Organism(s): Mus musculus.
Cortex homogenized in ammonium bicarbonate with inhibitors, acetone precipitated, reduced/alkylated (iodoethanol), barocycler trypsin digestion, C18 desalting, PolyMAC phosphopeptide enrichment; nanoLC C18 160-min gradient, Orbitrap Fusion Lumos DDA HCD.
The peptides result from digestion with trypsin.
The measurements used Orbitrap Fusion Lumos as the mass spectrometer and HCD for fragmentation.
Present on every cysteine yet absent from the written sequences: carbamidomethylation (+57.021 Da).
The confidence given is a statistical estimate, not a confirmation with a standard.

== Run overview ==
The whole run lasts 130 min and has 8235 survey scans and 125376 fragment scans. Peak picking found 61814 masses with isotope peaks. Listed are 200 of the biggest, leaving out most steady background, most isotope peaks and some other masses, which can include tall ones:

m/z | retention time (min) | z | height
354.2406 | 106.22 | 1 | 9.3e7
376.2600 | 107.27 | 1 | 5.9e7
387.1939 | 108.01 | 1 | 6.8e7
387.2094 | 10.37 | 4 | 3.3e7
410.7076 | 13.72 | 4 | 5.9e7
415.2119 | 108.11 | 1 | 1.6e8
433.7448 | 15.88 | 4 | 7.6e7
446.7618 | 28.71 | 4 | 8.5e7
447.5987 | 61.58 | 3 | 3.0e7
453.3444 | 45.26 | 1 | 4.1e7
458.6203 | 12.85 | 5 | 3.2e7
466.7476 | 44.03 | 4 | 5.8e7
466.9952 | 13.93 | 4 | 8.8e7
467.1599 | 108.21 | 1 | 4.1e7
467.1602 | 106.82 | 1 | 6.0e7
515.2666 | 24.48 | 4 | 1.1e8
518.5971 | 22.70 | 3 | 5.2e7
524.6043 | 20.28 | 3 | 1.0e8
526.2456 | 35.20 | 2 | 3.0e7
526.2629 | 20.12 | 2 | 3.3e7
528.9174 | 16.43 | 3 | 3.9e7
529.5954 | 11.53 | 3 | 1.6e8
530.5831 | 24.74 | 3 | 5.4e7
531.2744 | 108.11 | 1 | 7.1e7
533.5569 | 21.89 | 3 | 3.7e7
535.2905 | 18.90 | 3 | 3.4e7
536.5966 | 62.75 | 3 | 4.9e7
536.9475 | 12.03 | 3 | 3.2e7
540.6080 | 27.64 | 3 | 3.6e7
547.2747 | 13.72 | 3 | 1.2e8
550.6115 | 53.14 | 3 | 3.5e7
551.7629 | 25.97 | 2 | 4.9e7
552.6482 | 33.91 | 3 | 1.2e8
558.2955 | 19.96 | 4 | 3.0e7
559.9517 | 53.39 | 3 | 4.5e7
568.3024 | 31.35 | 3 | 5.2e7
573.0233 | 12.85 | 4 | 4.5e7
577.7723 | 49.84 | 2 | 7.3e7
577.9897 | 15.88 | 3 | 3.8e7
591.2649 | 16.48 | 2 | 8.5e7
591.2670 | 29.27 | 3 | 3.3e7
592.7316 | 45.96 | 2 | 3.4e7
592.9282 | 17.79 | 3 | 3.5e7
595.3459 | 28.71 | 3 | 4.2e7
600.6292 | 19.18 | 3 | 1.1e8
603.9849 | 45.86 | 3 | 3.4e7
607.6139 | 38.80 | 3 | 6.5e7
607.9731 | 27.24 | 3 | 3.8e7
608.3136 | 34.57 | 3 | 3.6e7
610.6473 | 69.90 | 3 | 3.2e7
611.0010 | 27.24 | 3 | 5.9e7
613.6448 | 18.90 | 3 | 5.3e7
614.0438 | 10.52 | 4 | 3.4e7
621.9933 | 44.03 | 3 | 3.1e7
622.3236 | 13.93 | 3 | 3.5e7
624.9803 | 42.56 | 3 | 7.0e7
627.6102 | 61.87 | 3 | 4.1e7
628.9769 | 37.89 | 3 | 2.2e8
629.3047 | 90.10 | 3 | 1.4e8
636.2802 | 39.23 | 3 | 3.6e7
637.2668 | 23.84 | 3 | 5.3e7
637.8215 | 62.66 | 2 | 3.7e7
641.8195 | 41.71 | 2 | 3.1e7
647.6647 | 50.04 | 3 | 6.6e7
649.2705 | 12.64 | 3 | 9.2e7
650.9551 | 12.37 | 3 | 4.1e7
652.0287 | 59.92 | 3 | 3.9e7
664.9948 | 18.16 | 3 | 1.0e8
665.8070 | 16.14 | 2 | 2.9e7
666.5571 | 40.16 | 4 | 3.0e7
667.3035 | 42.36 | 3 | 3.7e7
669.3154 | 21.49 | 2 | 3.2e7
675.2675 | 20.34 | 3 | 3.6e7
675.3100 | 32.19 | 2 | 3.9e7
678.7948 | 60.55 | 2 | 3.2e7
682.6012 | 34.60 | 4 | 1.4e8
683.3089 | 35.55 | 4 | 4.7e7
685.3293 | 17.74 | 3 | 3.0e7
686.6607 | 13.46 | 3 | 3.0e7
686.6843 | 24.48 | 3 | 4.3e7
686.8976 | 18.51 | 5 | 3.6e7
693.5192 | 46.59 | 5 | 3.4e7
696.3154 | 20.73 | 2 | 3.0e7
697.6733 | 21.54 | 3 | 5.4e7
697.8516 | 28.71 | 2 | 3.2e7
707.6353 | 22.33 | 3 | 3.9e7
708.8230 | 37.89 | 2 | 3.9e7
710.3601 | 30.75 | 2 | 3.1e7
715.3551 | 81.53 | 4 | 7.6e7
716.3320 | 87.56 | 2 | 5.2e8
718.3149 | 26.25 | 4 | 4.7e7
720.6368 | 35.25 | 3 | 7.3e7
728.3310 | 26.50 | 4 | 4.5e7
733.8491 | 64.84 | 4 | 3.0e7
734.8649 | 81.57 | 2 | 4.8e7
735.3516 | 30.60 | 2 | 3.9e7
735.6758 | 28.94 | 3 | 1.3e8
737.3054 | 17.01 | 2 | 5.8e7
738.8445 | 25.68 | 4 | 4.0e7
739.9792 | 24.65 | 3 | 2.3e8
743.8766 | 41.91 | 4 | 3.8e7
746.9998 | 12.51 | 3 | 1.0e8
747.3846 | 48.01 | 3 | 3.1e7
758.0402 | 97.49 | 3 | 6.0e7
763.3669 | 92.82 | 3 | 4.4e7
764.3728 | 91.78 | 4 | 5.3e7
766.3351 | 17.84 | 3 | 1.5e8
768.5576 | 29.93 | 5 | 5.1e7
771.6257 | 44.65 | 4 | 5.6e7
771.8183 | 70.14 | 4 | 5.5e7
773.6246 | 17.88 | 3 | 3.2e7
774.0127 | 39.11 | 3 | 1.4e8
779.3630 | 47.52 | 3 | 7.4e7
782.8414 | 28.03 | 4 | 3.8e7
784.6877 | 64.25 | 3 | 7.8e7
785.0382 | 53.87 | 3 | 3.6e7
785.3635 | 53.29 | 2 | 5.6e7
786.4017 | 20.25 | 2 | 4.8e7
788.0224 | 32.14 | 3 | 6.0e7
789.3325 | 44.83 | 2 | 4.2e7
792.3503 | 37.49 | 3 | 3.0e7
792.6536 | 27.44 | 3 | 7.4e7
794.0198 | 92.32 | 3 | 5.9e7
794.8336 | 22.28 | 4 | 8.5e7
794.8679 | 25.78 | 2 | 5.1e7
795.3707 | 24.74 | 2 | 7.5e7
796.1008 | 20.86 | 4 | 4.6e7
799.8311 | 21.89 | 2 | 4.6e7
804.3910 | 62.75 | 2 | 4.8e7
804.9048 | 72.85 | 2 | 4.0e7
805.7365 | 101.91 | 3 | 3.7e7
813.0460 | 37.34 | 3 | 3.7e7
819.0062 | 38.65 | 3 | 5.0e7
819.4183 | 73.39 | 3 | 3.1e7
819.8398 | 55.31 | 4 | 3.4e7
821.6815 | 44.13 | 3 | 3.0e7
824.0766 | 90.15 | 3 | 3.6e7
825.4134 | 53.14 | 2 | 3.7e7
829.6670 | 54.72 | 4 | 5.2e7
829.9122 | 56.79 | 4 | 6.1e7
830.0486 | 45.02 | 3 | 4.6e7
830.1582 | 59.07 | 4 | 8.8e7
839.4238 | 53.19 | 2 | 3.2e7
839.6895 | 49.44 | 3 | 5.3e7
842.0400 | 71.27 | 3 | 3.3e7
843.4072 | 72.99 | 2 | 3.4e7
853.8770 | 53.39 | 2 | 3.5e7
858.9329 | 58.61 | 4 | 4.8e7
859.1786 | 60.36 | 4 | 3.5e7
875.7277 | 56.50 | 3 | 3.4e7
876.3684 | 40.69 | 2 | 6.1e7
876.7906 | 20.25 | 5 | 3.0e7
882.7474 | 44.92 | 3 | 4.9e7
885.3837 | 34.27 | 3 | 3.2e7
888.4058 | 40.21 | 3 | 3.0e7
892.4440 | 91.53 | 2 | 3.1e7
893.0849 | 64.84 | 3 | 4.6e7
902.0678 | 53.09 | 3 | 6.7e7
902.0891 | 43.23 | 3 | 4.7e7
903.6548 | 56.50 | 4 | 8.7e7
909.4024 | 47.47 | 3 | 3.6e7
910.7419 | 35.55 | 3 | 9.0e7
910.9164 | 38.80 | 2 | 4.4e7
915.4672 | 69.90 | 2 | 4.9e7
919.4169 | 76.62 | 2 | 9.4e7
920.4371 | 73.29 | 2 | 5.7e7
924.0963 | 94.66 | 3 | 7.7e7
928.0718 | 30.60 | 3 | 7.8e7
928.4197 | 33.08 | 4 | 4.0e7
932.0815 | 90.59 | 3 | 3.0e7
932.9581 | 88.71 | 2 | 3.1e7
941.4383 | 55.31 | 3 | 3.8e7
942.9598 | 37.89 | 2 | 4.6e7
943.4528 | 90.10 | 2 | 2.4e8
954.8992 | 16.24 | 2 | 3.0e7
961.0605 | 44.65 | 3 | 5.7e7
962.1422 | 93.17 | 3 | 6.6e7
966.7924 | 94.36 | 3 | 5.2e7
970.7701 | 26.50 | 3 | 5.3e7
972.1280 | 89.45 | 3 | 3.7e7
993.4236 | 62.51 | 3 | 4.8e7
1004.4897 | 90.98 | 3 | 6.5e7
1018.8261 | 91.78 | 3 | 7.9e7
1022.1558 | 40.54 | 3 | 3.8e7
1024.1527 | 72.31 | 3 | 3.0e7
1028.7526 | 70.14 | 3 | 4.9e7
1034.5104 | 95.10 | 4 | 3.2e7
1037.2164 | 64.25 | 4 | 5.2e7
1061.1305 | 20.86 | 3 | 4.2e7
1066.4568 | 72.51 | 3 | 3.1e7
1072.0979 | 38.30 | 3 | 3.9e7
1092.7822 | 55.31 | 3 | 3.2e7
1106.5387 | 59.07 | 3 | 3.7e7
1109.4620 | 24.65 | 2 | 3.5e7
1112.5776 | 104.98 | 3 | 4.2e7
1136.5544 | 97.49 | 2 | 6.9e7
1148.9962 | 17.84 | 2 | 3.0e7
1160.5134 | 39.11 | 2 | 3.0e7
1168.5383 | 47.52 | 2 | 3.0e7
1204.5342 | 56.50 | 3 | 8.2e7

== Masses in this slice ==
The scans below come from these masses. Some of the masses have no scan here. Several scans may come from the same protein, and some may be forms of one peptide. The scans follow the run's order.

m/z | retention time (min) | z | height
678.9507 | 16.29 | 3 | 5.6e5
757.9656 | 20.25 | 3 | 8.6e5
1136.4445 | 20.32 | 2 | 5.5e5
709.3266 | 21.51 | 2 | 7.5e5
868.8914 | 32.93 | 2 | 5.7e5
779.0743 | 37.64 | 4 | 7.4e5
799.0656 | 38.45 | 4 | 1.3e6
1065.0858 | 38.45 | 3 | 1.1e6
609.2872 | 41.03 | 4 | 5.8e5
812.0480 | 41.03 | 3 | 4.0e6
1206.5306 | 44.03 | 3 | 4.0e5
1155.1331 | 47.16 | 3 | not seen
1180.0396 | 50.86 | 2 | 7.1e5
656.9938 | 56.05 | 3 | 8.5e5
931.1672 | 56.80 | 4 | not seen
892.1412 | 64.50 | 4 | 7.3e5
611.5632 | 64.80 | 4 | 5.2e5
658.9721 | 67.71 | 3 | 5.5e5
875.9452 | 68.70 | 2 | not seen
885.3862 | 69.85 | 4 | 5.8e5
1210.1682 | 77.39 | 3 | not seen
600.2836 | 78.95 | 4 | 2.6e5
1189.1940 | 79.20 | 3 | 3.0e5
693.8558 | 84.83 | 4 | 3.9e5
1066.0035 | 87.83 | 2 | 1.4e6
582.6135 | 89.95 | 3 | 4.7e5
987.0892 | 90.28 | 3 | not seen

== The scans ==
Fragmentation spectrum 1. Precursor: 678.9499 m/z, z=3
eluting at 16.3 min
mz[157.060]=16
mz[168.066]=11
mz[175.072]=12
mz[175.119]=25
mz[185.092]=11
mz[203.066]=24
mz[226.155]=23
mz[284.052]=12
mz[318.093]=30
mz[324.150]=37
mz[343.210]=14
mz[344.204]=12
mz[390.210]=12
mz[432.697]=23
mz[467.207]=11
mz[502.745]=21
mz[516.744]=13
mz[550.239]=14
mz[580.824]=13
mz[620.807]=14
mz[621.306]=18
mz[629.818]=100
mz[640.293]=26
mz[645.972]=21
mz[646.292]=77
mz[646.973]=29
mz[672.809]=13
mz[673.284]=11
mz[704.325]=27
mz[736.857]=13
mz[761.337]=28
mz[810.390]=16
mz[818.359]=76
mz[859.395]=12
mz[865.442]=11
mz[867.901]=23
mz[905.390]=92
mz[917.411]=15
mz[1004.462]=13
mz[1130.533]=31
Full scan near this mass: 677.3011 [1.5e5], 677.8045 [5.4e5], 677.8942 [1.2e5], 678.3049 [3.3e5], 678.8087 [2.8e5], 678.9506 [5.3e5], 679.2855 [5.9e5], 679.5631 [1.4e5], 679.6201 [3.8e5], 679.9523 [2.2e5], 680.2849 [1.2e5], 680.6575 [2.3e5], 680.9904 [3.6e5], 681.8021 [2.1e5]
Peak identities: 905.390 is y(9) | 646.292 is p-H3PO4³⁺ | 818.359 is y(8) | 324.150 is y(5)²⁺ | 318.093 is b(3) | 761.337 is y(7) | 175.119 is y(1) | 203.066 is b(2) | 867.901 is y(16)-H3PO4²⁺ | 432.697 is b(7)²⁺ | 810.390 is y(15)-H3PO4²⁺ | 550.239 is y(4) | 516.744 is b(9)-H3PO4²⁺ | 672.809 is y(13)-H3PO4²⁺ | 1004.462 is y(10) | 736.857 is y(14)-H3PO4²⁺ | 175.072 is a(2) | 390.210 is y(3) | 467.207 is b(8)-H3PO4²⁺
Possible sequences:
- SDDFKRDS(+79.97)VSGGGPCTNR | 99%
From: Glutamate receptor ionotropic, NMDA 2B (Grin2b, Q01097)

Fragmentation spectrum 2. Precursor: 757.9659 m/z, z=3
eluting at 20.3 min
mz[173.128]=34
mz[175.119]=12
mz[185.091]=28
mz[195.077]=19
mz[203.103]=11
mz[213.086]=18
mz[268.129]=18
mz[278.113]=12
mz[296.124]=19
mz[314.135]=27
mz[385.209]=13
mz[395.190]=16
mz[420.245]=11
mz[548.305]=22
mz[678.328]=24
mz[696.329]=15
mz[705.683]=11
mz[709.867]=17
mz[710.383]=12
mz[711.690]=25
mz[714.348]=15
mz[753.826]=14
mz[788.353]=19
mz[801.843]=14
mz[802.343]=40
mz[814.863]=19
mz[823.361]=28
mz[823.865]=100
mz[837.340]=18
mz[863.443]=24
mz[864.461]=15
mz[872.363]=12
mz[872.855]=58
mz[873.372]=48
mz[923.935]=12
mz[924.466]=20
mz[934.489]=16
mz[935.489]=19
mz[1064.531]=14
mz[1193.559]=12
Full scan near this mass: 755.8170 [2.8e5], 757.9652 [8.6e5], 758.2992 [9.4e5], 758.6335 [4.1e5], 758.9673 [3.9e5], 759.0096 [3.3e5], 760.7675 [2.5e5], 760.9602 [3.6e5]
Peak identities: 314.135 is b(3)-H2O | 863.443 is y(8) | 678.328 is y(6) | 213.086 is b(2)-H2O | 934.489 is y(9) | 872.363 is y(16)-H3PO4²⁺ | 203.103 is a(2) | 420.245 is y(4)
Possible sequences:
- ETTVAS(+79.97)DS(+79.97)EEEAGKEESSVK | 55%
- ET(+79.97)TVAS(+79.97)DSEEEAGKEESSVK | 10%
- ETT(+79.97)VAS(+79.97)DSEEEAGKEESSVK | 10%
- ETT(+79.97)VASDS(+79.97)EEEAGKEESSVK | 5%
Positional isomers that this scan does not fully resolve.
From: Protein IWS1 homolog (Iws1, Q8C1D8)

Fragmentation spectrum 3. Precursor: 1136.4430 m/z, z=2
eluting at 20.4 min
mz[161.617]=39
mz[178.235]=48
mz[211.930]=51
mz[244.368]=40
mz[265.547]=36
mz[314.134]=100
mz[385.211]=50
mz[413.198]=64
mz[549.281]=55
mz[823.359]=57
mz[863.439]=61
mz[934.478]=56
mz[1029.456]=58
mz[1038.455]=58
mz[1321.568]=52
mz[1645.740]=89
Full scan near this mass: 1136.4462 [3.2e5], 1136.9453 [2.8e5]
Peak identities: 314.134 is b(3)-H3PO4 | 413.198 is b(4)-H3PO4 | 863.439 is y(8) | 934.478 is y(9) | 549.281 is y(5)
Possible sequences:
- ETT(+79.97)VAS(+79.97)DSEEEAGKEESSVK | 30%
- ETTVAS(+79.97)DS(+79.97)EEEAGKEESSVK | 25%
- ETT(+79.97)VASDS(+79.97)EEEAGKEESSVK | 20%
- ET(+79.97)TVAS(+79.97)DSEEEAGKEESSVK | 10%
Positional isomers that this scan does not fully resolve.
From: Protein IWS1 homolog (Iws1, Q8C1D8)

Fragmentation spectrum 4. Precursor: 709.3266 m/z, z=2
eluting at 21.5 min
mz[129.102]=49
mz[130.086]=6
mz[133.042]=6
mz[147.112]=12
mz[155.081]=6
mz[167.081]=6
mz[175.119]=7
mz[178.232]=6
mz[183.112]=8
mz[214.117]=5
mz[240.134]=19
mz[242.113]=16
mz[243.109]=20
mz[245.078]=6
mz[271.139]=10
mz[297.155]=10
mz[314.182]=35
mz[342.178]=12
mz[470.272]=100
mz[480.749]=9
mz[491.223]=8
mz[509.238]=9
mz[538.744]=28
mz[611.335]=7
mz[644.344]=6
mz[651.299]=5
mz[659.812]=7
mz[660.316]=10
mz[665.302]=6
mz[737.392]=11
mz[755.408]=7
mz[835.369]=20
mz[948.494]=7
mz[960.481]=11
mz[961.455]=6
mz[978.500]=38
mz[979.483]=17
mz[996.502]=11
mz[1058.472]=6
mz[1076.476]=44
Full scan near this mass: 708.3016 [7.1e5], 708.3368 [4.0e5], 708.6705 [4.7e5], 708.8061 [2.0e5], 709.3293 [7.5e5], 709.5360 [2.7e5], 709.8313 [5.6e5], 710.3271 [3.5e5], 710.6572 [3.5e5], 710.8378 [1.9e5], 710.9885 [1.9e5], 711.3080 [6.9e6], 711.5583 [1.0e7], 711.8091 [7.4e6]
Peak identities: 470.272 is y(4) | 1076.476 is y(10) | 978.500 is y(10)-H3PO4 | 314.182 is a(5) | 538.744 is y(10)²⁺ | 342.178 is b(5) | 737.392 is y(7)-H2O | 271.139 is b(4) | 175.119 is y(1) | 755.408 is y(7) | 1058.472 is y(10)-H2O | 155.081 is internal-PG | 214.117 is b(3)
Possible sequences:
- GGVGAPGS(+79.97)PSTPPTR | 45%
- GGVGAPGSPST(+79.97)PPTR | 25%
- GGVGAPGSPS(+79.97)TPPTR | 15%
Positional isomers that this scan does not fully resolve.
From: Protein phosphatase 1H (Ppm1h, Q3UYC0)

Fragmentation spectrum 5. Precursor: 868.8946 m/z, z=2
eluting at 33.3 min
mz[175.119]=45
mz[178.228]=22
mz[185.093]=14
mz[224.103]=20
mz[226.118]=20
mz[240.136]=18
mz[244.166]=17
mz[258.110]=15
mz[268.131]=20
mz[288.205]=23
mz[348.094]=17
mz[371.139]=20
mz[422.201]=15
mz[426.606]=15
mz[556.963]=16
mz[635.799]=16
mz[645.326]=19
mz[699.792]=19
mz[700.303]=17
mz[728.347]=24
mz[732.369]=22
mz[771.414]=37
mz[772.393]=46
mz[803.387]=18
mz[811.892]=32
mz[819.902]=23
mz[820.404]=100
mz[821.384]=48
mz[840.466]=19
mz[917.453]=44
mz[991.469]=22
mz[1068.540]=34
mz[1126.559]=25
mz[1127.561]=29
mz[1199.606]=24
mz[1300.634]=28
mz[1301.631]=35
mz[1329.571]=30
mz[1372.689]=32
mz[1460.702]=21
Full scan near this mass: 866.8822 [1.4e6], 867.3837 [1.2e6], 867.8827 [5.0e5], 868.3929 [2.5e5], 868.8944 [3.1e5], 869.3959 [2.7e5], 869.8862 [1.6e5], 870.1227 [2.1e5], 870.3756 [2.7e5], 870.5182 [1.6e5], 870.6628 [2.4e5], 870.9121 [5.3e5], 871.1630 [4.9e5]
Peak identities: 175.119 is y(1) | 1301.631 is y(11) iso1 | 1068.540 is y(9) | 1300.634 is y(11) | 728.347 is y(13)-NH3²⁺ | 1199.606 is y(10) | 819.902 is p-H3PO4²⁺ | 288.205 is y(2) | 268.131 is b(3)-H3PO4 | 840.466 is y(7) | 348.094 is b(3)-H2O
Possible sequences:
- S(+79.97)PTATMNNTHSNILR | 75%
- SPT(+79.97)ATMNNTHSNILR | 25%
Positional isomers that this scan does not fully resolve.
From: Glutamate receptor ionotropic, NMDA 2B (Grin2b, Q01097)

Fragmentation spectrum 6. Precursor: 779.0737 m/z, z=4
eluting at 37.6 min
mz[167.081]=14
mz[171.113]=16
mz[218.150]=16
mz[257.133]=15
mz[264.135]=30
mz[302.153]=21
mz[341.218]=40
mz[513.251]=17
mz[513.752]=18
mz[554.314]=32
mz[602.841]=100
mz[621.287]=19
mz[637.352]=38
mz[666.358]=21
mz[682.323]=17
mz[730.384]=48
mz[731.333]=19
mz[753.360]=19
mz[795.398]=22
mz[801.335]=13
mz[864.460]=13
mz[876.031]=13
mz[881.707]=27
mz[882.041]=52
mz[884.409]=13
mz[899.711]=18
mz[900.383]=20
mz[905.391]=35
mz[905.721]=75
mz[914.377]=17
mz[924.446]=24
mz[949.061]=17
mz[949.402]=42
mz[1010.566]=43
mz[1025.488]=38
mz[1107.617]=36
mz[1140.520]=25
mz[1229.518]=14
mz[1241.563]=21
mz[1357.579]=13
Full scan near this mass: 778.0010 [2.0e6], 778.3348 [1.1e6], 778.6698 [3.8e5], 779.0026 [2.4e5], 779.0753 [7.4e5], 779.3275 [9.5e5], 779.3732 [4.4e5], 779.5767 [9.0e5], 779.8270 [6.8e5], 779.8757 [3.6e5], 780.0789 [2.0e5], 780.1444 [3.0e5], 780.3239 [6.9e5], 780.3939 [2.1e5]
Peak identities: 1025.488 is y(8) | 1140.520 is y(9) | 924.446 is y(7) | 795.398 is y(6) | 1241.563 is y(10) | 302.153 is b(3) | 666.358 is y(5) | 621.287 is y(10)²⁺ | 513.752 is y(8)²⁺ iso1 | 513.251 is y(8)²⁺ | 914.377 is y(23)³⁺ | 171.113 is b(2) | 218.150 is y(2) | 1357.579 is y(24)-H3PO4²⁺
Possible sequences:
- GLMAGGRPEGQYS(+79.97)EDEDTDTEEYREAK | 80%
- GLMAGGRPEGQY(+79.97)SEDEDTDTEEYREAK | 10%
Positional isomers that this scan does not fully resolve.
From: Chaperone Ric-8A (Ric8a, Q3TIR3)

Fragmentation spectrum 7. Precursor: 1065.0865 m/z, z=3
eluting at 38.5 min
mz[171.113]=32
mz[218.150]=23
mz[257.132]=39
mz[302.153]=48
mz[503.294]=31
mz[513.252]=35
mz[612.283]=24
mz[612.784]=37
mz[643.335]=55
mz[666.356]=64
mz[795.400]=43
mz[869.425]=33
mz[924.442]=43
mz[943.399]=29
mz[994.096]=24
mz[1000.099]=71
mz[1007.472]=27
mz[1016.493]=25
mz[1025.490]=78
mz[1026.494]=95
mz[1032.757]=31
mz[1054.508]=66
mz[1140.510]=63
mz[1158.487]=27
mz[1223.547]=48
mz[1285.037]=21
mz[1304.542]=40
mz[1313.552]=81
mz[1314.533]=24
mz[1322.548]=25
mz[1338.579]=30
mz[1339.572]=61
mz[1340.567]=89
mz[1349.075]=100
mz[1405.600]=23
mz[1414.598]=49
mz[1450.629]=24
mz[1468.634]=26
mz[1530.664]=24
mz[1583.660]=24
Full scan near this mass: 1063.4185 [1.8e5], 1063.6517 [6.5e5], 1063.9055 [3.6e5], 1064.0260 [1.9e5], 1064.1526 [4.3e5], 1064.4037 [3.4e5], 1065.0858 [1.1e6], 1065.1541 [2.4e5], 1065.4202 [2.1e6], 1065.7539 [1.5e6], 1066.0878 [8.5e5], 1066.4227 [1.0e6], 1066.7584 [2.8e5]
Peak identities: 1026.494 is y(8) iso1 | 1025.490 is y(8) | 1054.508 is b(11) | 666.356 is y(5) | 1140.510 is y(9) | 643.335 is b(7) | 302.153 is b(3) | 1223.547 is y(10)-H3PO4 | 795.400 is y(6) | 924.442 is y(7) | 513.252 is y(8)²⁺ | 869.425 is b(9) | 171.113 is b(2) | 503.294 is y(4) | 1338.579 is y(11)-H3PO4 | 1007.472 is y(8)-H2O | 1530.664 is b(15)-H3PO4 | 612.283 is y(10)-H3PO4²⁺ | 218.150 is y(2)
Possible sequences:
- GLMAGGRPEGQYS(+79.97)EDEDT(+79.97)DTEEYREAK | 95%
From: Chaperone Ric-8A (Ric8a, Q3TIR3)

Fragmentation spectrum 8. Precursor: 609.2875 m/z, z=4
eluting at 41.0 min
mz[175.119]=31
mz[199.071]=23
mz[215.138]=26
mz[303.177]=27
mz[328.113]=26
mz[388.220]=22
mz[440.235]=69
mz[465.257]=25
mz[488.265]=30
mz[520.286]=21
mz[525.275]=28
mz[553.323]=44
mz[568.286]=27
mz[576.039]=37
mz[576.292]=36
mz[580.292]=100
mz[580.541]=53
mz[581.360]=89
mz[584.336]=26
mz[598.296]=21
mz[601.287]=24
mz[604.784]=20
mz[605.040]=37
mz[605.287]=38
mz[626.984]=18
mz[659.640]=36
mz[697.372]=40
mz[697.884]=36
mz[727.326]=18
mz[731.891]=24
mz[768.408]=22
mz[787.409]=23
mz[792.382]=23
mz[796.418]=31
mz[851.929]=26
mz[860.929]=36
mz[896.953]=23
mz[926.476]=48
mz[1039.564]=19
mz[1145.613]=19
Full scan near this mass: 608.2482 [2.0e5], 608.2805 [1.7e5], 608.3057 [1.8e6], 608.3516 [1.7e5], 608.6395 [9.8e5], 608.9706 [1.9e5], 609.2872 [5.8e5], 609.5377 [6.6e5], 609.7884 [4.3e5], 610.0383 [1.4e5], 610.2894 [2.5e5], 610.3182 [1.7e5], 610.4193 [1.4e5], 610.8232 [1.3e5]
Peak identities: 440.235 is y(3) | 926.476 is y(8) | 553.323 is y(4) | 697.372 is y(12)²⁺ | 605.287 is p-H2O⁴⁺ iso2 | 605.040 is p-H2O⁴⁺ iso1 | 659.640 is y(17)³⁺ | 860.929 is y(15)-H3PO4²⁺ | 796.418 is y(14)-H3PO4²⁺ | 175.119 is y(1) | 303.177 is y(2) | 328.113 is b(3)-NH3 | 584.336 is y(10)²⁺ | 465.257 is y(12)³⁺ | 731.891 is y(13)-H3PO4²⁺ | 199.071 is b(2)-NH3 | 768.408 is y(6) | 520.286 is y(9)²⁺ | 604.784 is p-H2O⁴⁺ | 1039.564 is y(9) | 727.326 is b(7)-H2O
Possible sequences:
- QSELSAEES(+79.97)PEKLGTSQLHQR | 99%
From: Coiled-coil domain-containing protein 93 (Ccdc93, Q7TQK5)

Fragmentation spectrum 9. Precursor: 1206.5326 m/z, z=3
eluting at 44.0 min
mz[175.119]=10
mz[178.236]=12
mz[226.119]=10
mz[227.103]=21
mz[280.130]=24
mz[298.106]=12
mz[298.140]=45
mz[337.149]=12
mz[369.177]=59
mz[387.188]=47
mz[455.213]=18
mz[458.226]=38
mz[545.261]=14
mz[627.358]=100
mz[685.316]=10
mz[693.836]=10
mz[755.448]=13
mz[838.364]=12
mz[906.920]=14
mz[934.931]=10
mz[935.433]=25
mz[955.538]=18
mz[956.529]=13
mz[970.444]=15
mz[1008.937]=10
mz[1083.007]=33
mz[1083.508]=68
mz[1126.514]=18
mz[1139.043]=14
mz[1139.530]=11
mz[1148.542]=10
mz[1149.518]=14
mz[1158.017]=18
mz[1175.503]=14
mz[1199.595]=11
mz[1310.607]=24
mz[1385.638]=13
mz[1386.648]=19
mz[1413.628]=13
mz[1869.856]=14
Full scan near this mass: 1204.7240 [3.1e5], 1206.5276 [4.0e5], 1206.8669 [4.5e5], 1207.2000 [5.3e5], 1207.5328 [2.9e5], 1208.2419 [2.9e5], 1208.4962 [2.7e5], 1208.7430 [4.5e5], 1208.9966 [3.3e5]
Peak identities: 627.358 is y(6) | 1083.508 is y(21)²⁺ iso1 | 369.177 is b(4)-H2O | 387.188 is b(4) | 298.140 is b(3)-H2O | 458.226 is b(5) | 1083.007 is y(21)²⁺ | 227.103 is internal-EP | 955.538 is y(9) | 455.213 is internal-EPEV | 970.444 is y(19)²⁺ | 545.261 is b(6) | 755.448 is y(7) | 1199.595 is y(11) | 226.119 is internal-PQ | 175.119 is y(1) | 934.931 is y(18)²⁺ | 685.316 is b(8)-H2O
Possible sequences:
- (+42.01)-ATTAASSAS(+79.97)EPEVEPQAGPEAEGEEDEAKPAGVQR | 60%
- (+42.01)-ATTAASS(+79.97)ASEPEVEPQAGPEAEGEEDEAKPAGVQR | 25%
Positional isomers that this scan does not fully resolve.
From: Spliceosome associated factor 3, U4/U6 recycling protein (Sart3, Q9JLI8)

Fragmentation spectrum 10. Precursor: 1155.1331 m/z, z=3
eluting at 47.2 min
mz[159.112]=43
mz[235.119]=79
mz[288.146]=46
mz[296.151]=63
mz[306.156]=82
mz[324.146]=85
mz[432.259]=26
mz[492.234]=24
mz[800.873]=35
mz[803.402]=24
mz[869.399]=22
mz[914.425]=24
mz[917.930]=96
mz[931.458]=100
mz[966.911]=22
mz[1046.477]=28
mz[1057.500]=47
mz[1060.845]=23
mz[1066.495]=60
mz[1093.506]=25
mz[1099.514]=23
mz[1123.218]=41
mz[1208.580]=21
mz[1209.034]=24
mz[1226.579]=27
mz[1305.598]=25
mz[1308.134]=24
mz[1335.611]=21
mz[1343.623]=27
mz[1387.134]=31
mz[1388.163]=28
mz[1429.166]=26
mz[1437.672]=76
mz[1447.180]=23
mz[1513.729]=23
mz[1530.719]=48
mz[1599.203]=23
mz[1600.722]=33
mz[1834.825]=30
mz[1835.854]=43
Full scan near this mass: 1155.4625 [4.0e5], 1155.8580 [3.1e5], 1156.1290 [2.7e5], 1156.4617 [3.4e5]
Peak identities: none made
Possible sequences: unassigned

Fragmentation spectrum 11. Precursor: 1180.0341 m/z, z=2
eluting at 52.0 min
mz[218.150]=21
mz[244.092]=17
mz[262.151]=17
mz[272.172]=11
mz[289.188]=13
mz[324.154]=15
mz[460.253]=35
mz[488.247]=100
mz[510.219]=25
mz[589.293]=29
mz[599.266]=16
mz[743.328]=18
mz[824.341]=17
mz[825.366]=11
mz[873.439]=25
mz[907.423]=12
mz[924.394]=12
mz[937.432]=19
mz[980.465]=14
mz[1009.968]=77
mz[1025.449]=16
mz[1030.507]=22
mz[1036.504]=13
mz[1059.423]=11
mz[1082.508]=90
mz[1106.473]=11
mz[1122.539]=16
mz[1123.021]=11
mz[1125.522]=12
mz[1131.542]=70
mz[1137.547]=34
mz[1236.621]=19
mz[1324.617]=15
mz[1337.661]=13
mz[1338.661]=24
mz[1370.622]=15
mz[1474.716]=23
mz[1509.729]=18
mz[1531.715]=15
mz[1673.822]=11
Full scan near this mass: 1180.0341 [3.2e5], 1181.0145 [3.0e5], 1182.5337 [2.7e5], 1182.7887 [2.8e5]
Peak identities: 460.253 is y(5) | 1137.547 is y(11) | 589.293 is y(6) | 873.439 is y(9) | 1474.716 is y(14) | 1030.507 is y(20)-NH3²⁺ | 218.150 is y(2) | 937.432 is y(18)-NH3²⁺ | 1236.621 is y(12) | 1025.449 is b(10)-H3PO4 | 599.266 is b(6)-H3PO4 | 980.465 is y(19)-H2O²⁺ | 289.188 is y(3) | 1337.661 is y(13) | 1036.504 is y(10) | 924.394 is b(9)-H3PO4
Possible sequences:
- S(+79.97)DVSDISTHTVTYGNIEGNAAK | 50%
- SDVS(+79.97)DISTHTVTYGNIEGNAAK | 35%
- SDVSDIS(+79.97)THTVTYGNIEGNAAK | 10%
Positional isomers that this scan does not fully resolve.
From: Glutamate receptor ionotropic, NMDA 2B (Grin2b, Q01097)

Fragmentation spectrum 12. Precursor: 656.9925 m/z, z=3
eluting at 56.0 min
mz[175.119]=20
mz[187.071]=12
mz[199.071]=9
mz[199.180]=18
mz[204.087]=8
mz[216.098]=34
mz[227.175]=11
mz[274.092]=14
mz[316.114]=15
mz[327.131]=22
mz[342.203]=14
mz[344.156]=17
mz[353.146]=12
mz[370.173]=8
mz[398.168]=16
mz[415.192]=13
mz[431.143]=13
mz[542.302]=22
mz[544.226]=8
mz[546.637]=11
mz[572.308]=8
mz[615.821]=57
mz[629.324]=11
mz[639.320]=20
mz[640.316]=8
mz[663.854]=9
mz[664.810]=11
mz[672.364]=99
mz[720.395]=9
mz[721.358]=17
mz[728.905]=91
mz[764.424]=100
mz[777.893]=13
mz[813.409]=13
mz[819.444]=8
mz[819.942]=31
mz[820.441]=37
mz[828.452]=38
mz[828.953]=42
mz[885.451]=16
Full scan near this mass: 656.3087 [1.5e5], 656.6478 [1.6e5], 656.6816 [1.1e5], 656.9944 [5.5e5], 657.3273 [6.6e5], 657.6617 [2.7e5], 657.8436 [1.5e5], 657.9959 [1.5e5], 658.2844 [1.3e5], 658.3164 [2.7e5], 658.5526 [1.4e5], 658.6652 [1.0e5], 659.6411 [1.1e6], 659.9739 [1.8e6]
Peak identities: 764.424 is y(13)-H3PO4²⁺ | 672.364 is y(11)-H3PO4²⁺ | 728.905 is y(12)-H3PO4²⁺ | 615.821 is y(10)-H3PO4²⁺ | 828.953 is y(14)-H3PO4²⁺ iso1 | 828.452 is y(14)-H3PO4²⁺ | 216.098 is b(2) | 327.131 is b(3)-NH3 | 175.119 is y(1) | 199.180 is internal-IL-CO | 721.358 is y(11)²⁺ | 344.156 is b(3) | 398.168 is b(4)-NH3 | 415.192 is b(4) | 813.409 is y(13)²⁺ | 777.893 is y(12)²⁺ | 664.810 is y(10)²⁺ | 227.175 is internal-IL | 199.071 is b(2)-NH3 | 572.308 is y(9)-H3PO4²⁺
Possible sequences:
- TNQAILSQLYQS(+79.97)PNRR | 85%
- TNQAILS(+79.97)QLYQSPNRR | 5%
Positional isomers that this scan does not fully resolve.
From: ELAV-like protein 2 (Elavl2, Q60899)

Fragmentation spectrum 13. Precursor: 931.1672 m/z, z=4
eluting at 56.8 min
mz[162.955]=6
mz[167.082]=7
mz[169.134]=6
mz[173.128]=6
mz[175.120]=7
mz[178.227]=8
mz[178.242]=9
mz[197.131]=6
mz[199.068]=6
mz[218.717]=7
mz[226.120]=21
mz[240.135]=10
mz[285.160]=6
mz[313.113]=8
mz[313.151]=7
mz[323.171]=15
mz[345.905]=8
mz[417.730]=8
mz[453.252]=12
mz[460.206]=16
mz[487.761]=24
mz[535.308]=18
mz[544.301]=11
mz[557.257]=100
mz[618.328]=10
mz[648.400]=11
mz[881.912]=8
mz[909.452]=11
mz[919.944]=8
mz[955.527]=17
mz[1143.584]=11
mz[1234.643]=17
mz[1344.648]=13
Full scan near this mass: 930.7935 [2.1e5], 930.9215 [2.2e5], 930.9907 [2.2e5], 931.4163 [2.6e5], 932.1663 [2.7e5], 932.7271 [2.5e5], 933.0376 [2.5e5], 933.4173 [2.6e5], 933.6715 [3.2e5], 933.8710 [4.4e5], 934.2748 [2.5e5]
Peak identities: 557.257 is y(5) | 487.761 is b(9)-H3PO4²⁺ | 226.120 is internal-QP | 535.308 is b(4) | 460.206 is y(4) | 323.171 is internal-QPP | 453.252 is b(8)²⁺ | 648.400 is b(5) | 544.301 is b(10)-H3PO4²⁺ | 417.730 is b(7)²⁺ | 313.151 is internal-PQS
Possible sequences:
- RQLHIEGAS(+79.97)LELSDDDTESKTSDVNDTQPPQSE | 25%
- RQLHIEGASLELS(+79.97)DDDTESKTSDVNDTQPPQSE | 15%
- RQLHIEGASLELSDDDTESKTS(+79.97)DVNDTQPPQSE | 15%
- RQLHIEGASLELSDDDTES(+79.97)KTSDVNDTQPPQSE | 15%
Positional isomers that this scan does not fully resolve.
From: Myosin-10 (Myh10, Q61879), if the peptide is right

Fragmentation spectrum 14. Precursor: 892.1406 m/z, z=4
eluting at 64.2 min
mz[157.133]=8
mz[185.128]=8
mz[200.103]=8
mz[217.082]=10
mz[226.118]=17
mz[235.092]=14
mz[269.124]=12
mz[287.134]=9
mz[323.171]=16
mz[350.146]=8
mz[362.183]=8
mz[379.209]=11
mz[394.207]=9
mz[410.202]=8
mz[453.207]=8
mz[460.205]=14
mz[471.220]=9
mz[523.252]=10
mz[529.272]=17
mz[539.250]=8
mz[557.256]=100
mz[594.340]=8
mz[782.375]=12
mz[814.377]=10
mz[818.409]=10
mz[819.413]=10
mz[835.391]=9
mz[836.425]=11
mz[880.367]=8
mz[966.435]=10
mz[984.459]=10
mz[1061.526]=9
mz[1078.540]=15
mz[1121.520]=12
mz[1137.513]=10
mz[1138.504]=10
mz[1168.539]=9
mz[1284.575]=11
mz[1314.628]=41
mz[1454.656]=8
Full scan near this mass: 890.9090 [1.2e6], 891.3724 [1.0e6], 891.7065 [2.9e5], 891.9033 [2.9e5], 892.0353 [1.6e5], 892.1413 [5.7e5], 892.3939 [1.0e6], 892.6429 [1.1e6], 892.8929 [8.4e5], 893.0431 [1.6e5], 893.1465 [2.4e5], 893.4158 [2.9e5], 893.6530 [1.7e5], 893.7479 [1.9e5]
Peak identities: 557.256 is y(5) | 226.118 is internal-QP | 323.171 is internal-QPP | 1078.540 is b(10) | 460.205 is y(4) | 235.092 is y(2) | 379.209 is b(3) | 836.425 is b(8) | 217.082 is y(2)-H2O | 819.413 is b(8)-NH3 | 818.409 is b(8)-H2O | 1061.526 is b(10)-NH3 | 410.202 is b(8)-NH3²⁺ | 539.250 is y(5)-H2O | 362.183 is b(3)-NH3
Possible sequences:
- QLHIEGASLELSDDDTESKTS(+79.97)DVNDTQPPQSE | 15%
- QLHIEGASLELSDDDTES(+79.97)KTSDVNDTQPPQSE | 10%
- QLHIEGASLELS(+79.97)DDDTESKTSDVNDTQPPQSE | 10%
- QLHIEGASLELSDDDTESKTSDVNDT(+79.97)QPPQSE | 10%
Positional isomers that this scan does not fully resolve.
From: Myosin-10 (Myh10, Q61879), if the peptide is right

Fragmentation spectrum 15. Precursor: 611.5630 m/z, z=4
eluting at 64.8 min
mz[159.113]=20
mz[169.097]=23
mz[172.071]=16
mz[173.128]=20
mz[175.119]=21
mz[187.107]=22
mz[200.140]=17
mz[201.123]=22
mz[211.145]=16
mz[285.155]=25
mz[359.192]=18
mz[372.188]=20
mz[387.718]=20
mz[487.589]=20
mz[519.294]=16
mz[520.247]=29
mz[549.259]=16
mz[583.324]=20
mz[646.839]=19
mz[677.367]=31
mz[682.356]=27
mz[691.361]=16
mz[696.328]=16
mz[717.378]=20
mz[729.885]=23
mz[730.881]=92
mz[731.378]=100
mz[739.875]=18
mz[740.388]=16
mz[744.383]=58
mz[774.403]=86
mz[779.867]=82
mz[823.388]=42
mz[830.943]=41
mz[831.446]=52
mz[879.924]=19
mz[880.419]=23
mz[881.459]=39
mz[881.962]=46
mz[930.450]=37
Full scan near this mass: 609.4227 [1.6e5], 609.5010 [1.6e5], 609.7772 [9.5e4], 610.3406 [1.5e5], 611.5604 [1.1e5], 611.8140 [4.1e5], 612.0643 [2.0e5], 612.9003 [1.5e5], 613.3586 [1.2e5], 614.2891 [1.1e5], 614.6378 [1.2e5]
Peak identities: 731.378 is y(13)-H3PO4²⁺ iso1 | 730.881 is y(13)-H3PO4²⁺ | 774.403 is y(14)-H3PO4²⁺ | 779.867 is y(13)²⁺ | 744.383 is y(6) | 831.446 is y(15)-H3PO4²⁺ iso1 | 881.962 is y(16)-H3PO4²⁺ iso1 | 823.388 is y(14)²⁺ | 830.943 is y(15)-H3PO4²⁺ | 881.459 is y(16)-H3PO4²⁺ | 930.450 is y(16)²⁺ | 520.247 is y(13)³⁺ | 682.356 is y(12)-H3PO4²⁺ | 285.155 is internal-IGN | 880.419 is y(15)²⁺ iso1 | 169.097 is b(2)-H2O | 201.123 is internal-SI | 187.107 is b(2) | 175.119 is y(1) | 173.128 is internal-SI-CO | 159.113 is a(2) | 372.188 is internal-SIGN | 879.924 is y(15)²⁺ | 646.839 is y(11)-H3PO4²⁺ | 549.259 is y(14)³⁺ | 172.071 is internal-GN
Possible sequences:
- VSIGNITLSPAVSRHS(+79.97)PVQMNR | 70%
- VSIGNITLSPAVS(+79.97)RHSPVQMNR | 15%
Positional isomers that this scan does not fully resolve.
From: F-BAR domain only protein 2 (Fcho2, Q3UQN2)

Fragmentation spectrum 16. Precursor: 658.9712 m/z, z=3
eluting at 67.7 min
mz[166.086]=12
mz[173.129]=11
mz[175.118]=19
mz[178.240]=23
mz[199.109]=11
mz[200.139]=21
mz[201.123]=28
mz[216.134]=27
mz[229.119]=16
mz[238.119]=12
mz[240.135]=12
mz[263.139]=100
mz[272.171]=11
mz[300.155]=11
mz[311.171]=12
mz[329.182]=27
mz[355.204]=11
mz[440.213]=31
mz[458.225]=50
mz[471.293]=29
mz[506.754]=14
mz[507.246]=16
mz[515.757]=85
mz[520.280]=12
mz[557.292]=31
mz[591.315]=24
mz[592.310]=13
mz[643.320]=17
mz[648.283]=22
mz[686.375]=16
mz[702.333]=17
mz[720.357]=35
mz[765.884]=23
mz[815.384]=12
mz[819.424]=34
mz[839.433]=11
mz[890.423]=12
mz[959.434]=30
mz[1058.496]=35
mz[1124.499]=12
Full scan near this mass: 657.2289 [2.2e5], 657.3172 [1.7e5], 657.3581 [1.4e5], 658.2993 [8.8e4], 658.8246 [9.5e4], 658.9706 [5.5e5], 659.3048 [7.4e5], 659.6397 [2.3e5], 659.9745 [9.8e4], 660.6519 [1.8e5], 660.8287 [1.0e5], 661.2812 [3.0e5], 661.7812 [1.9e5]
Peak identities: 263.139 is y(2) | 458.225 is internal-EAKE | 1058.496 is b(10)-H3PO4 | 720.357 is y(6) | 819.424 is y(7) | 959.434 is b(9)-H3PO4 | 216.134 is b(2) | 329.182 is internal-EAK | 591.315 is y(5) | 648.283 is b(6) | 166.086 is y(1) | 520.280 is y(4) | 311.171 is internal-EAK-H2O | 300.155 is internal-VEA | 199.109 is b(2)-NH3
Possible sequences:
- SKDTTDELS(+79.97)VVEAKEPF | 98%
From: Gap junction gamma-3 protein (Gjc3, Q921C1)

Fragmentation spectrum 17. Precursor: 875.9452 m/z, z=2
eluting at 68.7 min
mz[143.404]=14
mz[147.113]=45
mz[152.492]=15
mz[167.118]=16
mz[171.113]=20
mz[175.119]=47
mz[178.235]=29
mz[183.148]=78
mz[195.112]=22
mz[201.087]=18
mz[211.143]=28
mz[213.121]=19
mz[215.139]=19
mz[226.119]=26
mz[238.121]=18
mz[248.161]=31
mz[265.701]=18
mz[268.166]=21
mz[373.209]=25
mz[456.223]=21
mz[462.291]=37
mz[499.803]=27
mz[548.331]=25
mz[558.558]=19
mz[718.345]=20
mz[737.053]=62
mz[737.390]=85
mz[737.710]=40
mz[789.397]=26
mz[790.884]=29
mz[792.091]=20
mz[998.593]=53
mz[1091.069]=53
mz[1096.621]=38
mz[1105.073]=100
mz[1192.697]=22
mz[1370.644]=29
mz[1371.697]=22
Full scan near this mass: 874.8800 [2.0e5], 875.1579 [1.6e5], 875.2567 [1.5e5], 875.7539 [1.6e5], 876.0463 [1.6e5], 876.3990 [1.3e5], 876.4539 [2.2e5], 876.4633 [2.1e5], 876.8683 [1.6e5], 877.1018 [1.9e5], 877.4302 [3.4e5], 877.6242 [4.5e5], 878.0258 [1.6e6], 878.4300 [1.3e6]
Peak identities: 147.113 is y(1) | 462.291 is y(4) | 248.161 is y(2) | 790.884 is y(14)²⁺ | 1370.644 is y(12) | 268.166 is b(3) | 171.113 is b(2)
Possible sequences:
- VAPLSACNS(+79.97)PVLTLTK | 80%
- VAPLS(+79.97)ACNSPVLTLTK | 10%
Positional isomers that this scan does not fully resolve.
From: Solute carrier family 35 member F3 (Slc35f3, Q1LZI2)

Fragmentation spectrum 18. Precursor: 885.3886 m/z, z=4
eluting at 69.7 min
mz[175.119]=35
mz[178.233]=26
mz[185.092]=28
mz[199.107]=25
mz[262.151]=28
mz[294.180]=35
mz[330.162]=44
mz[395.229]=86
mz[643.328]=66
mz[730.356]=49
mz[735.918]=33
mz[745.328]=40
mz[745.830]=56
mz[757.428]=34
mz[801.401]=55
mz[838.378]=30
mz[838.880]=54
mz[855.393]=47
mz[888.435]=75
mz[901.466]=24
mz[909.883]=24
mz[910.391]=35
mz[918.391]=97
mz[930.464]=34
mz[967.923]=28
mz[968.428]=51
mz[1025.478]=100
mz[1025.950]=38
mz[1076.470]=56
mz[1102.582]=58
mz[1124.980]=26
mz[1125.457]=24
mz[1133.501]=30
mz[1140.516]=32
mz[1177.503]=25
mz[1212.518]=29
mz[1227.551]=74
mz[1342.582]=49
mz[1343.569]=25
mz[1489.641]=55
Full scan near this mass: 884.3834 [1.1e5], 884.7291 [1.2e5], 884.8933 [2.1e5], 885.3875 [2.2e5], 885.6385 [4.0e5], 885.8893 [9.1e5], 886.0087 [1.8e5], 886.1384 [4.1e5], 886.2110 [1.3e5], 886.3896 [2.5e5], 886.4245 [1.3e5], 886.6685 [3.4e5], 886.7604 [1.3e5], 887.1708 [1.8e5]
Peak identities: 1025.478 is y(9) | 918.391 is y(16)²⁺ | 395.229 is b(4)-H3PO4 | 888.435 is y(8) | 1227.551 is y(11) | 643.328 is y(5) | 745.830 is y(13)²⁺ iso1 | 1489.641 is b(15) | 801.401 is y(7) | 838.880 is y(15)²⁺ iso1 | 968.428 is y(17)²⁺ iso1 | 1342.582 is y(12) | 730.356 is y(6) | 855.393 is b(8) | 745.328 is y(13)²⁺ | 294.180 is b(3)-H2O | 175.119 is y(1) | 910.391 is y(16)-NH3²⁺ iso1 | 757.428 is b(8)-H3PO4 | 1140.516 is y(10) | 838.378 is y(15)²⁺ | 967.923 is y(17)²⁺ | 262.151 is y(2) | 185.092 is internal-SP | 199.107 is b(2) | 909.883 is y(16)-NH3²⁺ | 901.466 is b(10)-H3PO4
Possible sequences:
- TPLT(+79.97)PPPASGTSSNTDVCSVFDSDHSASPFHSR | 50%
- T(+79.97)PLTPPPASGTSSNTDVCSVFDSDHSASPFHSR | 15%
- TPLTPPPAS(+79.97)GTSSNTDVCSVFDSDHSASPFHSR | 10%
- TPLTPPPASGTSS(+79.97)NTDVCSVFDSDHSASPFHSR | 10%
Positional isomers that this scan does not fully resolve.
From: Son of sevenless homolog 1 (Sos1, Q62245), if the peptide is right

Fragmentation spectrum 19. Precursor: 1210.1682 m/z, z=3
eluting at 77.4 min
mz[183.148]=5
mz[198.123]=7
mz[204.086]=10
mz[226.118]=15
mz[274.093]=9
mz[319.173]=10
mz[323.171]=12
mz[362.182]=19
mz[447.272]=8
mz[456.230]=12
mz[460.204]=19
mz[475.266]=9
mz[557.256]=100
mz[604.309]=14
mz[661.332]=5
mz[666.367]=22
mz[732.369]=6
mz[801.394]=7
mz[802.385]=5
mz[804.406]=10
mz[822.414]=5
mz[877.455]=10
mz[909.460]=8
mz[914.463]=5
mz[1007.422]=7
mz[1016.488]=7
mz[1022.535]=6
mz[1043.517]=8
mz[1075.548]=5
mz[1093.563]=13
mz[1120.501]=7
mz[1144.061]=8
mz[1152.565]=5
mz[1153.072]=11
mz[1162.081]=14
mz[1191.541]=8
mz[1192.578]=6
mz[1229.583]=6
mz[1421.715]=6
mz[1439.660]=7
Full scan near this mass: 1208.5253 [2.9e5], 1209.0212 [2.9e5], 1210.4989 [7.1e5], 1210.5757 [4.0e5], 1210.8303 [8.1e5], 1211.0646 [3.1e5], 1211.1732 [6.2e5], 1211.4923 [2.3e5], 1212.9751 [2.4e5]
Peak identities: 557.256 is y(5) | 362.182 is b(3) | 460.204 is y(4) | 226.118 is internal-QP | 604.309 is b(5) | 323.171 is internal-QPP | 475.266 is b(4) | 1043.517 is b(10)-H3PO4 | 447.272 is a(4) | 801.394 is b(8)-H3PO4 | 198.123 is internal-QP-CO | 732.369 is b(7) | 661.332 is b(6)
Possible sequences:
- (-17.03)-QLHIEGAS(+79.97)LELSDDDTESKTS(+79.97)DVNDTQPPQSE | 15%
- (-17.03)-QLHIEGAS(+79.97)LELSDDDTES(+79.97)KTSDVNDTQPPQSE | 15%
- (-17.03)-QLHIEGAS(+79.97)LELS(+79.97)DDDTESKTSDVNDTQPPQSE | 15%
- (-17.03)-QLHIEGAS(+79.97)LELSDDDTESKT(+79.97)SDVNDTQPPQSE | 10%
Positional isomers that this scan does not fully resolve.
From: Myosin-10 (Myh10, Q61879), if the peptide is right

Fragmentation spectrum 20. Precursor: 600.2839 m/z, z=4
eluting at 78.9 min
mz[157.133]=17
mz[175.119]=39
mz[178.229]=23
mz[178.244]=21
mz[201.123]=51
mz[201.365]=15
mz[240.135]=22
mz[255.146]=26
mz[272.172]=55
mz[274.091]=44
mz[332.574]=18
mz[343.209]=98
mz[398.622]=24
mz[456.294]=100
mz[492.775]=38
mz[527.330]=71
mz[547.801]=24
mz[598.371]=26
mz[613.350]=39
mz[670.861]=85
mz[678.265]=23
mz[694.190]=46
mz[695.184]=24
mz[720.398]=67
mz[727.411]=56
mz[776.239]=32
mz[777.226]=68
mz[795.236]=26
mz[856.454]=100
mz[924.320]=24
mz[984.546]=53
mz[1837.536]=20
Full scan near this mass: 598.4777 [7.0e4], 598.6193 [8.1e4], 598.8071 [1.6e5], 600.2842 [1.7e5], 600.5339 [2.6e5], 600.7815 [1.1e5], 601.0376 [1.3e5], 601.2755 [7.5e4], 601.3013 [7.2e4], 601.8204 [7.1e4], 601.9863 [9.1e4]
Peak identities: 456.294 is y(4) | 856.454 is y(8) | 343.209 is y(3) | 670.861 is y(12)²⁺ | 527.330 is y(5) | 720.398 is y(13)²⁺ | 727.411 is y(7) | 272.172 is y(2) | 984.546 is y(9) | 694.190 is b(5)-NH3 | 613.350 is y(11)²⁺ | 175.119 is y(1) | 492.775 is y(9)²⁺ | 795.236 is b(6)-NH3 | 598.371 is y(6) | 255.146 is y(2)-NH3 | 547.801 is y(10)-H2O²⁺
Possible sequences:
- QHS(+79.97)YDTFVDLQKEEAALAPR | 65%
- QHSY(+79.97)DTFVDLQKEEAALAPR | 30%
Positional isomers that this scan does not fully resolve.
From: Glutamate receptor ionotropic, NMDA 2B (Grin2b, Q01097)

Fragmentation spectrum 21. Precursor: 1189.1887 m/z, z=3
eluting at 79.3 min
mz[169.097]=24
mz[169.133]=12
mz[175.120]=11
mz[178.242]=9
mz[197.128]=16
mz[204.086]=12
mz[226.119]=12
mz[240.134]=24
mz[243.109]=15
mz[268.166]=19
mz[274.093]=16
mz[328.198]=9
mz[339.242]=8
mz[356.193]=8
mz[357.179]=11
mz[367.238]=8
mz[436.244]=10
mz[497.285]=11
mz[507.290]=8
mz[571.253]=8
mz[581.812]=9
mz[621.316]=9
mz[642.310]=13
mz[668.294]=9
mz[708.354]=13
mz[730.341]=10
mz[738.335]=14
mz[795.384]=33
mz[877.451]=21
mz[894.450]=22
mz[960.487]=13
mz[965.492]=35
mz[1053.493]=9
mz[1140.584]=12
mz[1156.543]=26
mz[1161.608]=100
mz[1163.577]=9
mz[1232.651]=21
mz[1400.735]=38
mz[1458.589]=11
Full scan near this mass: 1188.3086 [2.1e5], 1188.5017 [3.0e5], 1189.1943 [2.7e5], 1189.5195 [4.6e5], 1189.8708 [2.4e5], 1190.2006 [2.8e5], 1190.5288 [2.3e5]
Peak identities: 1161.608 is y(12) | 1400.735 is y(15) | 965.492 is y(10) | 795.384 is y(8) | 1156.543 is p-H3PO4³⁺ | 169.097 is internal-PA | 240.134 is internal-PAA | 894.450 is y(9) | 1232.651 is y(13) | 268.166 is internal-APV | 197.128 is internal-PV | 243.109 is b(3) | 708.354 is y(7) | 169.133 is internal-PV-CO | 226.119 is internal-QP | 357.179 is internal-LDQ | 436.244 is y(4) | 730.341 is b(7)-NH3 | 621.316 is y(6) | 328.198 is a(4) | 507.290 is internal-PAAPVA | 356.193 is b(4)
Possible sequences:
- AGNLYDIS(+79.97)EDNS(+79.97)LQELDQPAAPVAVSSNASTTK | 70%
- AGNLY(+79.97)DIS(+79.97)EDNSLQELDQPAAPVAVSSNASTTK | 10%
- AGNLY(+79.97)DISEDNS(+79.97)LQELDQPAAPVAVSSNASTTK | 5%
Positional isomers that this scan does not fully resolve.
From: Glutamate receptor ionotropic, NMDA 2B (Grin2b, Q01097)

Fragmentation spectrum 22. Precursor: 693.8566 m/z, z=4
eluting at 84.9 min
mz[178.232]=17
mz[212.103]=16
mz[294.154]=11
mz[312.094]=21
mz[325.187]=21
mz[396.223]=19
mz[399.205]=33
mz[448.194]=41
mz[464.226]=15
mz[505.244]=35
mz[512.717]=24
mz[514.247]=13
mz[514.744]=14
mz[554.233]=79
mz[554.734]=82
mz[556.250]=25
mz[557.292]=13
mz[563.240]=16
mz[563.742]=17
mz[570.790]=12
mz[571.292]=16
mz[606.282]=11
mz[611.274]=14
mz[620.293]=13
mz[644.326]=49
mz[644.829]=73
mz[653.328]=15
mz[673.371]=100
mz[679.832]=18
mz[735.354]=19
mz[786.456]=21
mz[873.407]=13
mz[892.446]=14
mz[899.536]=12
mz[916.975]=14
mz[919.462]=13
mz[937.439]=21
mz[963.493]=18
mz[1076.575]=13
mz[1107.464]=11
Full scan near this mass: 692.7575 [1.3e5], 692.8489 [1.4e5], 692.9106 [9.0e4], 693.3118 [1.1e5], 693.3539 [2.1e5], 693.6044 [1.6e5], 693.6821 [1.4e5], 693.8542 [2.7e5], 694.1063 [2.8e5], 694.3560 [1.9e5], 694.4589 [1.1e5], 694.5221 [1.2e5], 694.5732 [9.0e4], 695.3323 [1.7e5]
Peak identities: 673.371 is y(6) | 556.250 is b(5) | 786.456 is y(7) | 735.354 is b(13)-H2O²⁺ | 899.536 is y(8) | 294.154 is b(3)
Possible sequences:
- VGHFDPVTRS(+79.97)PLTQEQLIPNLAMK isolated at M+1 | 40%
- VGHFDPVTRSPLT(+79.97)QEQLIPNLAMK isolated at M+1 | 10%
- VGHFDPVT(+79.97)RSPLTQEQLIPNLAMK isolated at M+1 | 5%
Positional isomers that this scan does not fully resolve.
From: E3 ubiquitin-protein ligase CHIP (Stub1, Q9WUD1), if the peptide is right

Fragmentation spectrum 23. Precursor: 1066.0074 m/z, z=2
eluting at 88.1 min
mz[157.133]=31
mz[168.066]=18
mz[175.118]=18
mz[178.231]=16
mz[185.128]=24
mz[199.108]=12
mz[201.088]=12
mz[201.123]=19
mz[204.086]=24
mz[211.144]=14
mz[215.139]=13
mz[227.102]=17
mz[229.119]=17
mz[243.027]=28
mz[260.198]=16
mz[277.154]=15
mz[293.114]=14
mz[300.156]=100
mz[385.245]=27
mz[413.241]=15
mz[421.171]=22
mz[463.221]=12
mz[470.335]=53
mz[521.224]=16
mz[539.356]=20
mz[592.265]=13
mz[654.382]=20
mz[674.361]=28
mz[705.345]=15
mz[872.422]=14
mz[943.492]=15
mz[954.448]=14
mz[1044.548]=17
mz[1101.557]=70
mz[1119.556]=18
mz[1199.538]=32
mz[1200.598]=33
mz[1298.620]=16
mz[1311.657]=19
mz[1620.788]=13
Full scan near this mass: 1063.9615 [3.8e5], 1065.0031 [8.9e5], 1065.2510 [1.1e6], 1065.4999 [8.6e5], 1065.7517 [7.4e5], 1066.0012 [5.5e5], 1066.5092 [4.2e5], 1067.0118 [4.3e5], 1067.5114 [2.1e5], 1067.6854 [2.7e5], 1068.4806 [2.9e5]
Peak identities: 300.156 is b(3) | 1101.557 is y(11)-H3PO4 | 470.335 is y(4) | 1199.538 is y(11) | 157.133 is a(2) | 385.245 is a(4) | 185.128 is b(2) | 421.171 is internal-YEQ | 654.382 is y(6)-H3PO4 | 539.356 is y(5)-H3PO4 | 201.123 is internal-ID-CO | 229.119 is internal-ID | 1044.548 is y(10)-H3PO4 | 521.224 is internal-DIYE | 260.198 is y(2) | 1298.620 is y(12) | 943.492 is y(9)-H3PO4 | 705.345 is b(6) | 277.154 is internal-IY | 413.241 is b(4) | 954.448 is y(8) | 211.144 is internal-PL | 293.114 is internal-YE | 1620.788 is y(15)-H3PO4
Possible sequences:
- AIDIYEQVGTSAMDS(+79.97)PLLK | 99%
From: Alpha-soluble NSF attachment protein (Napa, Q9DB05)

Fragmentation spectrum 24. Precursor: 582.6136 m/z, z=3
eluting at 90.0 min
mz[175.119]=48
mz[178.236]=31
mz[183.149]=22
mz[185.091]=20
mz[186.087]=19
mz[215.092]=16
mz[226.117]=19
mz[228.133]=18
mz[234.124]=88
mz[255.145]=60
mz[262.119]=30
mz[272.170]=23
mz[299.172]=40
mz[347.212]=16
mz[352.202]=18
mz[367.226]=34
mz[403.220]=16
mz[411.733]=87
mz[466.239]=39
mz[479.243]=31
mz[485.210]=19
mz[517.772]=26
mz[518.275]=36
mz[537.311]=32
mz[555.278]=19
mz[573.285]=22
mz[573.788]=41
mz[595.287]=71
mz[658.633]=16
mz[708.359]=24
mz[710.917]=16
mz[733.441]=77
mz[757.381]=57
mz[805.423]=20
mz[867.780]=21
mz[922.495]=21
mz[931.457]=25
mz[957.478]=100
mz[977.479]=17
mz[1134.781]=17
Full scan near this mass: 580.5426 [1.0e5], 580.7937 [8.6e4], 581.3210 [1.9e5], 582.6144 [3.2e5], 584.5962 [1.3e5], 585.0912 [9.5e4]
Peak identities: 234.124 is a(2) | 595.287 is y(4) | 757.381 is b(7)-NH3 | 175.119 is y(1) | 299.172 is internal-LNA | 466.239 is y(3) | 262.119 is b(2) | 708.359 is y(5) | 805.423 is y(6) | 403.220 is y(6)²⁺ | 347.212 is a(3)
Possible sequences:
- NFLNALTS(+79.97)PIEYQR | 70%
- NFLNALT(+79.97)SPIEYQR | 20%
Positional isomers that this scan does not fully resolve.
From: Triple functional domain protein (Trio, Q0KL02)

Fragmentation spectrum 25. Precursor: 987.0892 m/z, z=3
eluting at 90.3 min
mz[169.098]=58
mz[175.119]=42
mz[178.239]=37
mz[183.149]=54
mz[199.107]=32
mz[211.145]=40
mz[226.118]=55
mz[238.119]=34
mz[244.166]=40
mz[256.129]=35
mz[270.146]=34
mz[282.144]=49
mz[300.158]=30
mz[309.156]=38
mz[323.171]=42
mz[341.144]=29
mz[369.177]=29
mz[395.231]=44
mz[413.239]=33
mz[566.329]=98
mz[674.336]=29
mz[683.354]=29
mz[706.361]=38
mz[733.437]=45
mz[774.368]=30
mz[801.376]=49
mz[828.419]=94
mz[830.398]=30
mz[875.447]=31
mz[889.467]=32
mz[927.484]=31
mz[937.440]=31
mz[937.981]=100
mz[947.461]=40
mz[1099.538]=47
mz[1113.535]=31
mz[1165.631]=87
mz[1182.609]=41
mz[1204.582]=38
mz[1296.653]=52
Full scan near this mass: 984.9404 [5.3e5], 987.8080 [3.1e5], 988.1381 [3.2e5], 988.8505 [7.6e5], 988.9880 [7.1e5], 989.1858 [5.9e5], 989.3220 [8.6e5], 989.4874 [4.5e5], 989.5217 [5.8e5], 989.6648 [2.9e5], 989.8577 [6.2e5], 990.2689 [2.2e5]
Peak identities: none made
Possible sequences: no peptide assigned

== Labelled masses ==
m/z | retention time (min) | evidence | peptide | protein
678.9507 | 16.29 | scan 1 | SDDFKRDS(+79.97)VSGGGPCTNR | Grin2b
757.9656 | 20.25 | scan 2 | ETTVAS(+79.97)DS(+79.97)EEEAGKEESSVK (site uncertain) | Iws1
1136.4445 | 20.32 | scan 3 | ETT(+79.97)VAS(+79.97)DSEEEAGKEESSVK (site uncertain) | Iws1
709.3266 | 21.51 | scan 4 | GGVGAPGS(+79.97)PSTPPTR (site uncertain) | Ppm1h
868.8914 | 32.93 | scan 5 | S(+79.97)PTATMNNTHSNILR (site uncertain) | Grin2b
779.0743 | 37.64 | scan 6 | GLMAGGRPEGQYS(+79.97)EDEDTDTEEYREAK (site uncertain) | Ric8a
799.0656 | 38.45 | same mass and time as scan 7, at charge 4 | GLMAGGRPEGQYS(+79.97)EDEDT(+79.97)DTEEYREAK | Ric8a
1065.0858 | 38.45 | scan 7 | GLMAGGRPEGQYS(+79.97)EDEDT(+79.97)DTEEYREAK | Ric8a
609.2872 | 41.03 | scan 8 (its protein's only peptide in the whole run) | QSELSAEES(+79.97)PEKLGTSQLHQR | Ccdc93 (rests on one peptide)
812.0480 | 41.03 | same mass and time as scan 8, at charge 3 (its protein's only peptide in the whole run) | QSELSAEES(+79.97)PEKLGTSQLHQR | Ccdc93 (rests on one peptide)
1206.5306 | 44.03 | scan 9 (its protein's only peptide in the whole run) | (+42.01)-ATTAASSAS(+79.97)EPEVEPQAGPEAEGEEDEAKPAGVQR (site uncertain) | Sart3 (rests on one peptide)
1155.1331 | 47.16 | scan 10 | no label | -
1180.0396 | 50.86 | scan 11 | S(+79.97)DVSDISTHTVTYGNIEGNAAK (site uncertain) | Grin2b
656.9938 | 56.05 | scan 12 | TNQAILSQLYQS(+79.97)PNRR (site uncertain) | Elavl2
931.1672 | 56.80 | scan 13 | RQLHIEGAS(+79.97)LELSDDDTESKTSDVNDTQPPQSE (only a guess) | Myh10, if the peptide is right
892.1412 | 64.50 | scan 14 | QLHIEGASLELSDDDTESKTS(+79.97)DVNDTQPPQSE (only a guess) | Myh10, if the peptide is right
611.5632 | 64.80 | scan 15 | VSIGNITLSPAVSRHS(+79.97)PVQMNR (site uncertain) | Fcho2
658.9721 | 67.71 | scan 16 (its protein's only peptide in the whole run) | SKDTTDELS(+79.97)VVEAKEPF | Gjc3 (rests on one peptide)
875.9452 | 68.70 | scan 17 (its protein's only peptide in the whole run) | VAPLSACNS(+79.97)PVLTLTK (site uncertain) | Slc35f3 (rests on one peptide)
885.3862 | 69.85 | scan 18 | TPLT(+79.97)PPPASGTSSNTDVCSVFDSDHSASPFHSR (only a guess) | Sos1, if the peptide is right
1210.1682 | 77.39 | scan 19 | (-17.03)-QLHIEGAS(+79.97)LELSDDDTESKTS(+79.97)DVNDTQPPQSE (only a guess) | Myh10, if the peptide is right
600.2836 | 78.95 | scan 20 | QHS(+79.97)YDTFVDLQKEEAALAPR (site uncertain) | Grin2b
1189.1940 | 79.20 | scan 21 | AGNLYDIS(+79.97)EDNS(+79.97)LQELDQPAAPVAVSSNASTTK (site uncertain) | Grin2b
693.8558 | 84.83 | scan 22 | VGHFDPVTRS(+79.97)PLTQEQLIPNLAMK isolated at M+1 (only a guess) | Stub1, if the peptide is right
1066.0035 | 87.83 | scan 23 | AIDIYEQVGTSAMDS(+79.97)PLLK | Napa
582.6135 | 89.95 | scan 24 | NFLNALTS(+79.97)PIEYQR (site uncertain) | Trio
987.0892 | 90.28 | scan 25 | no label | -

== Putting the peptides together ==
- Scans 1, 5, 11, 20 and 21: 5 peptides of Glutamate receptor ionotropic, NMDA 2B (Grin2b, Q01097). These scans cover residues 886-900, 1058-1079, 1159-1176, 1248-1280 and 1301-1320 of its 1482 residues.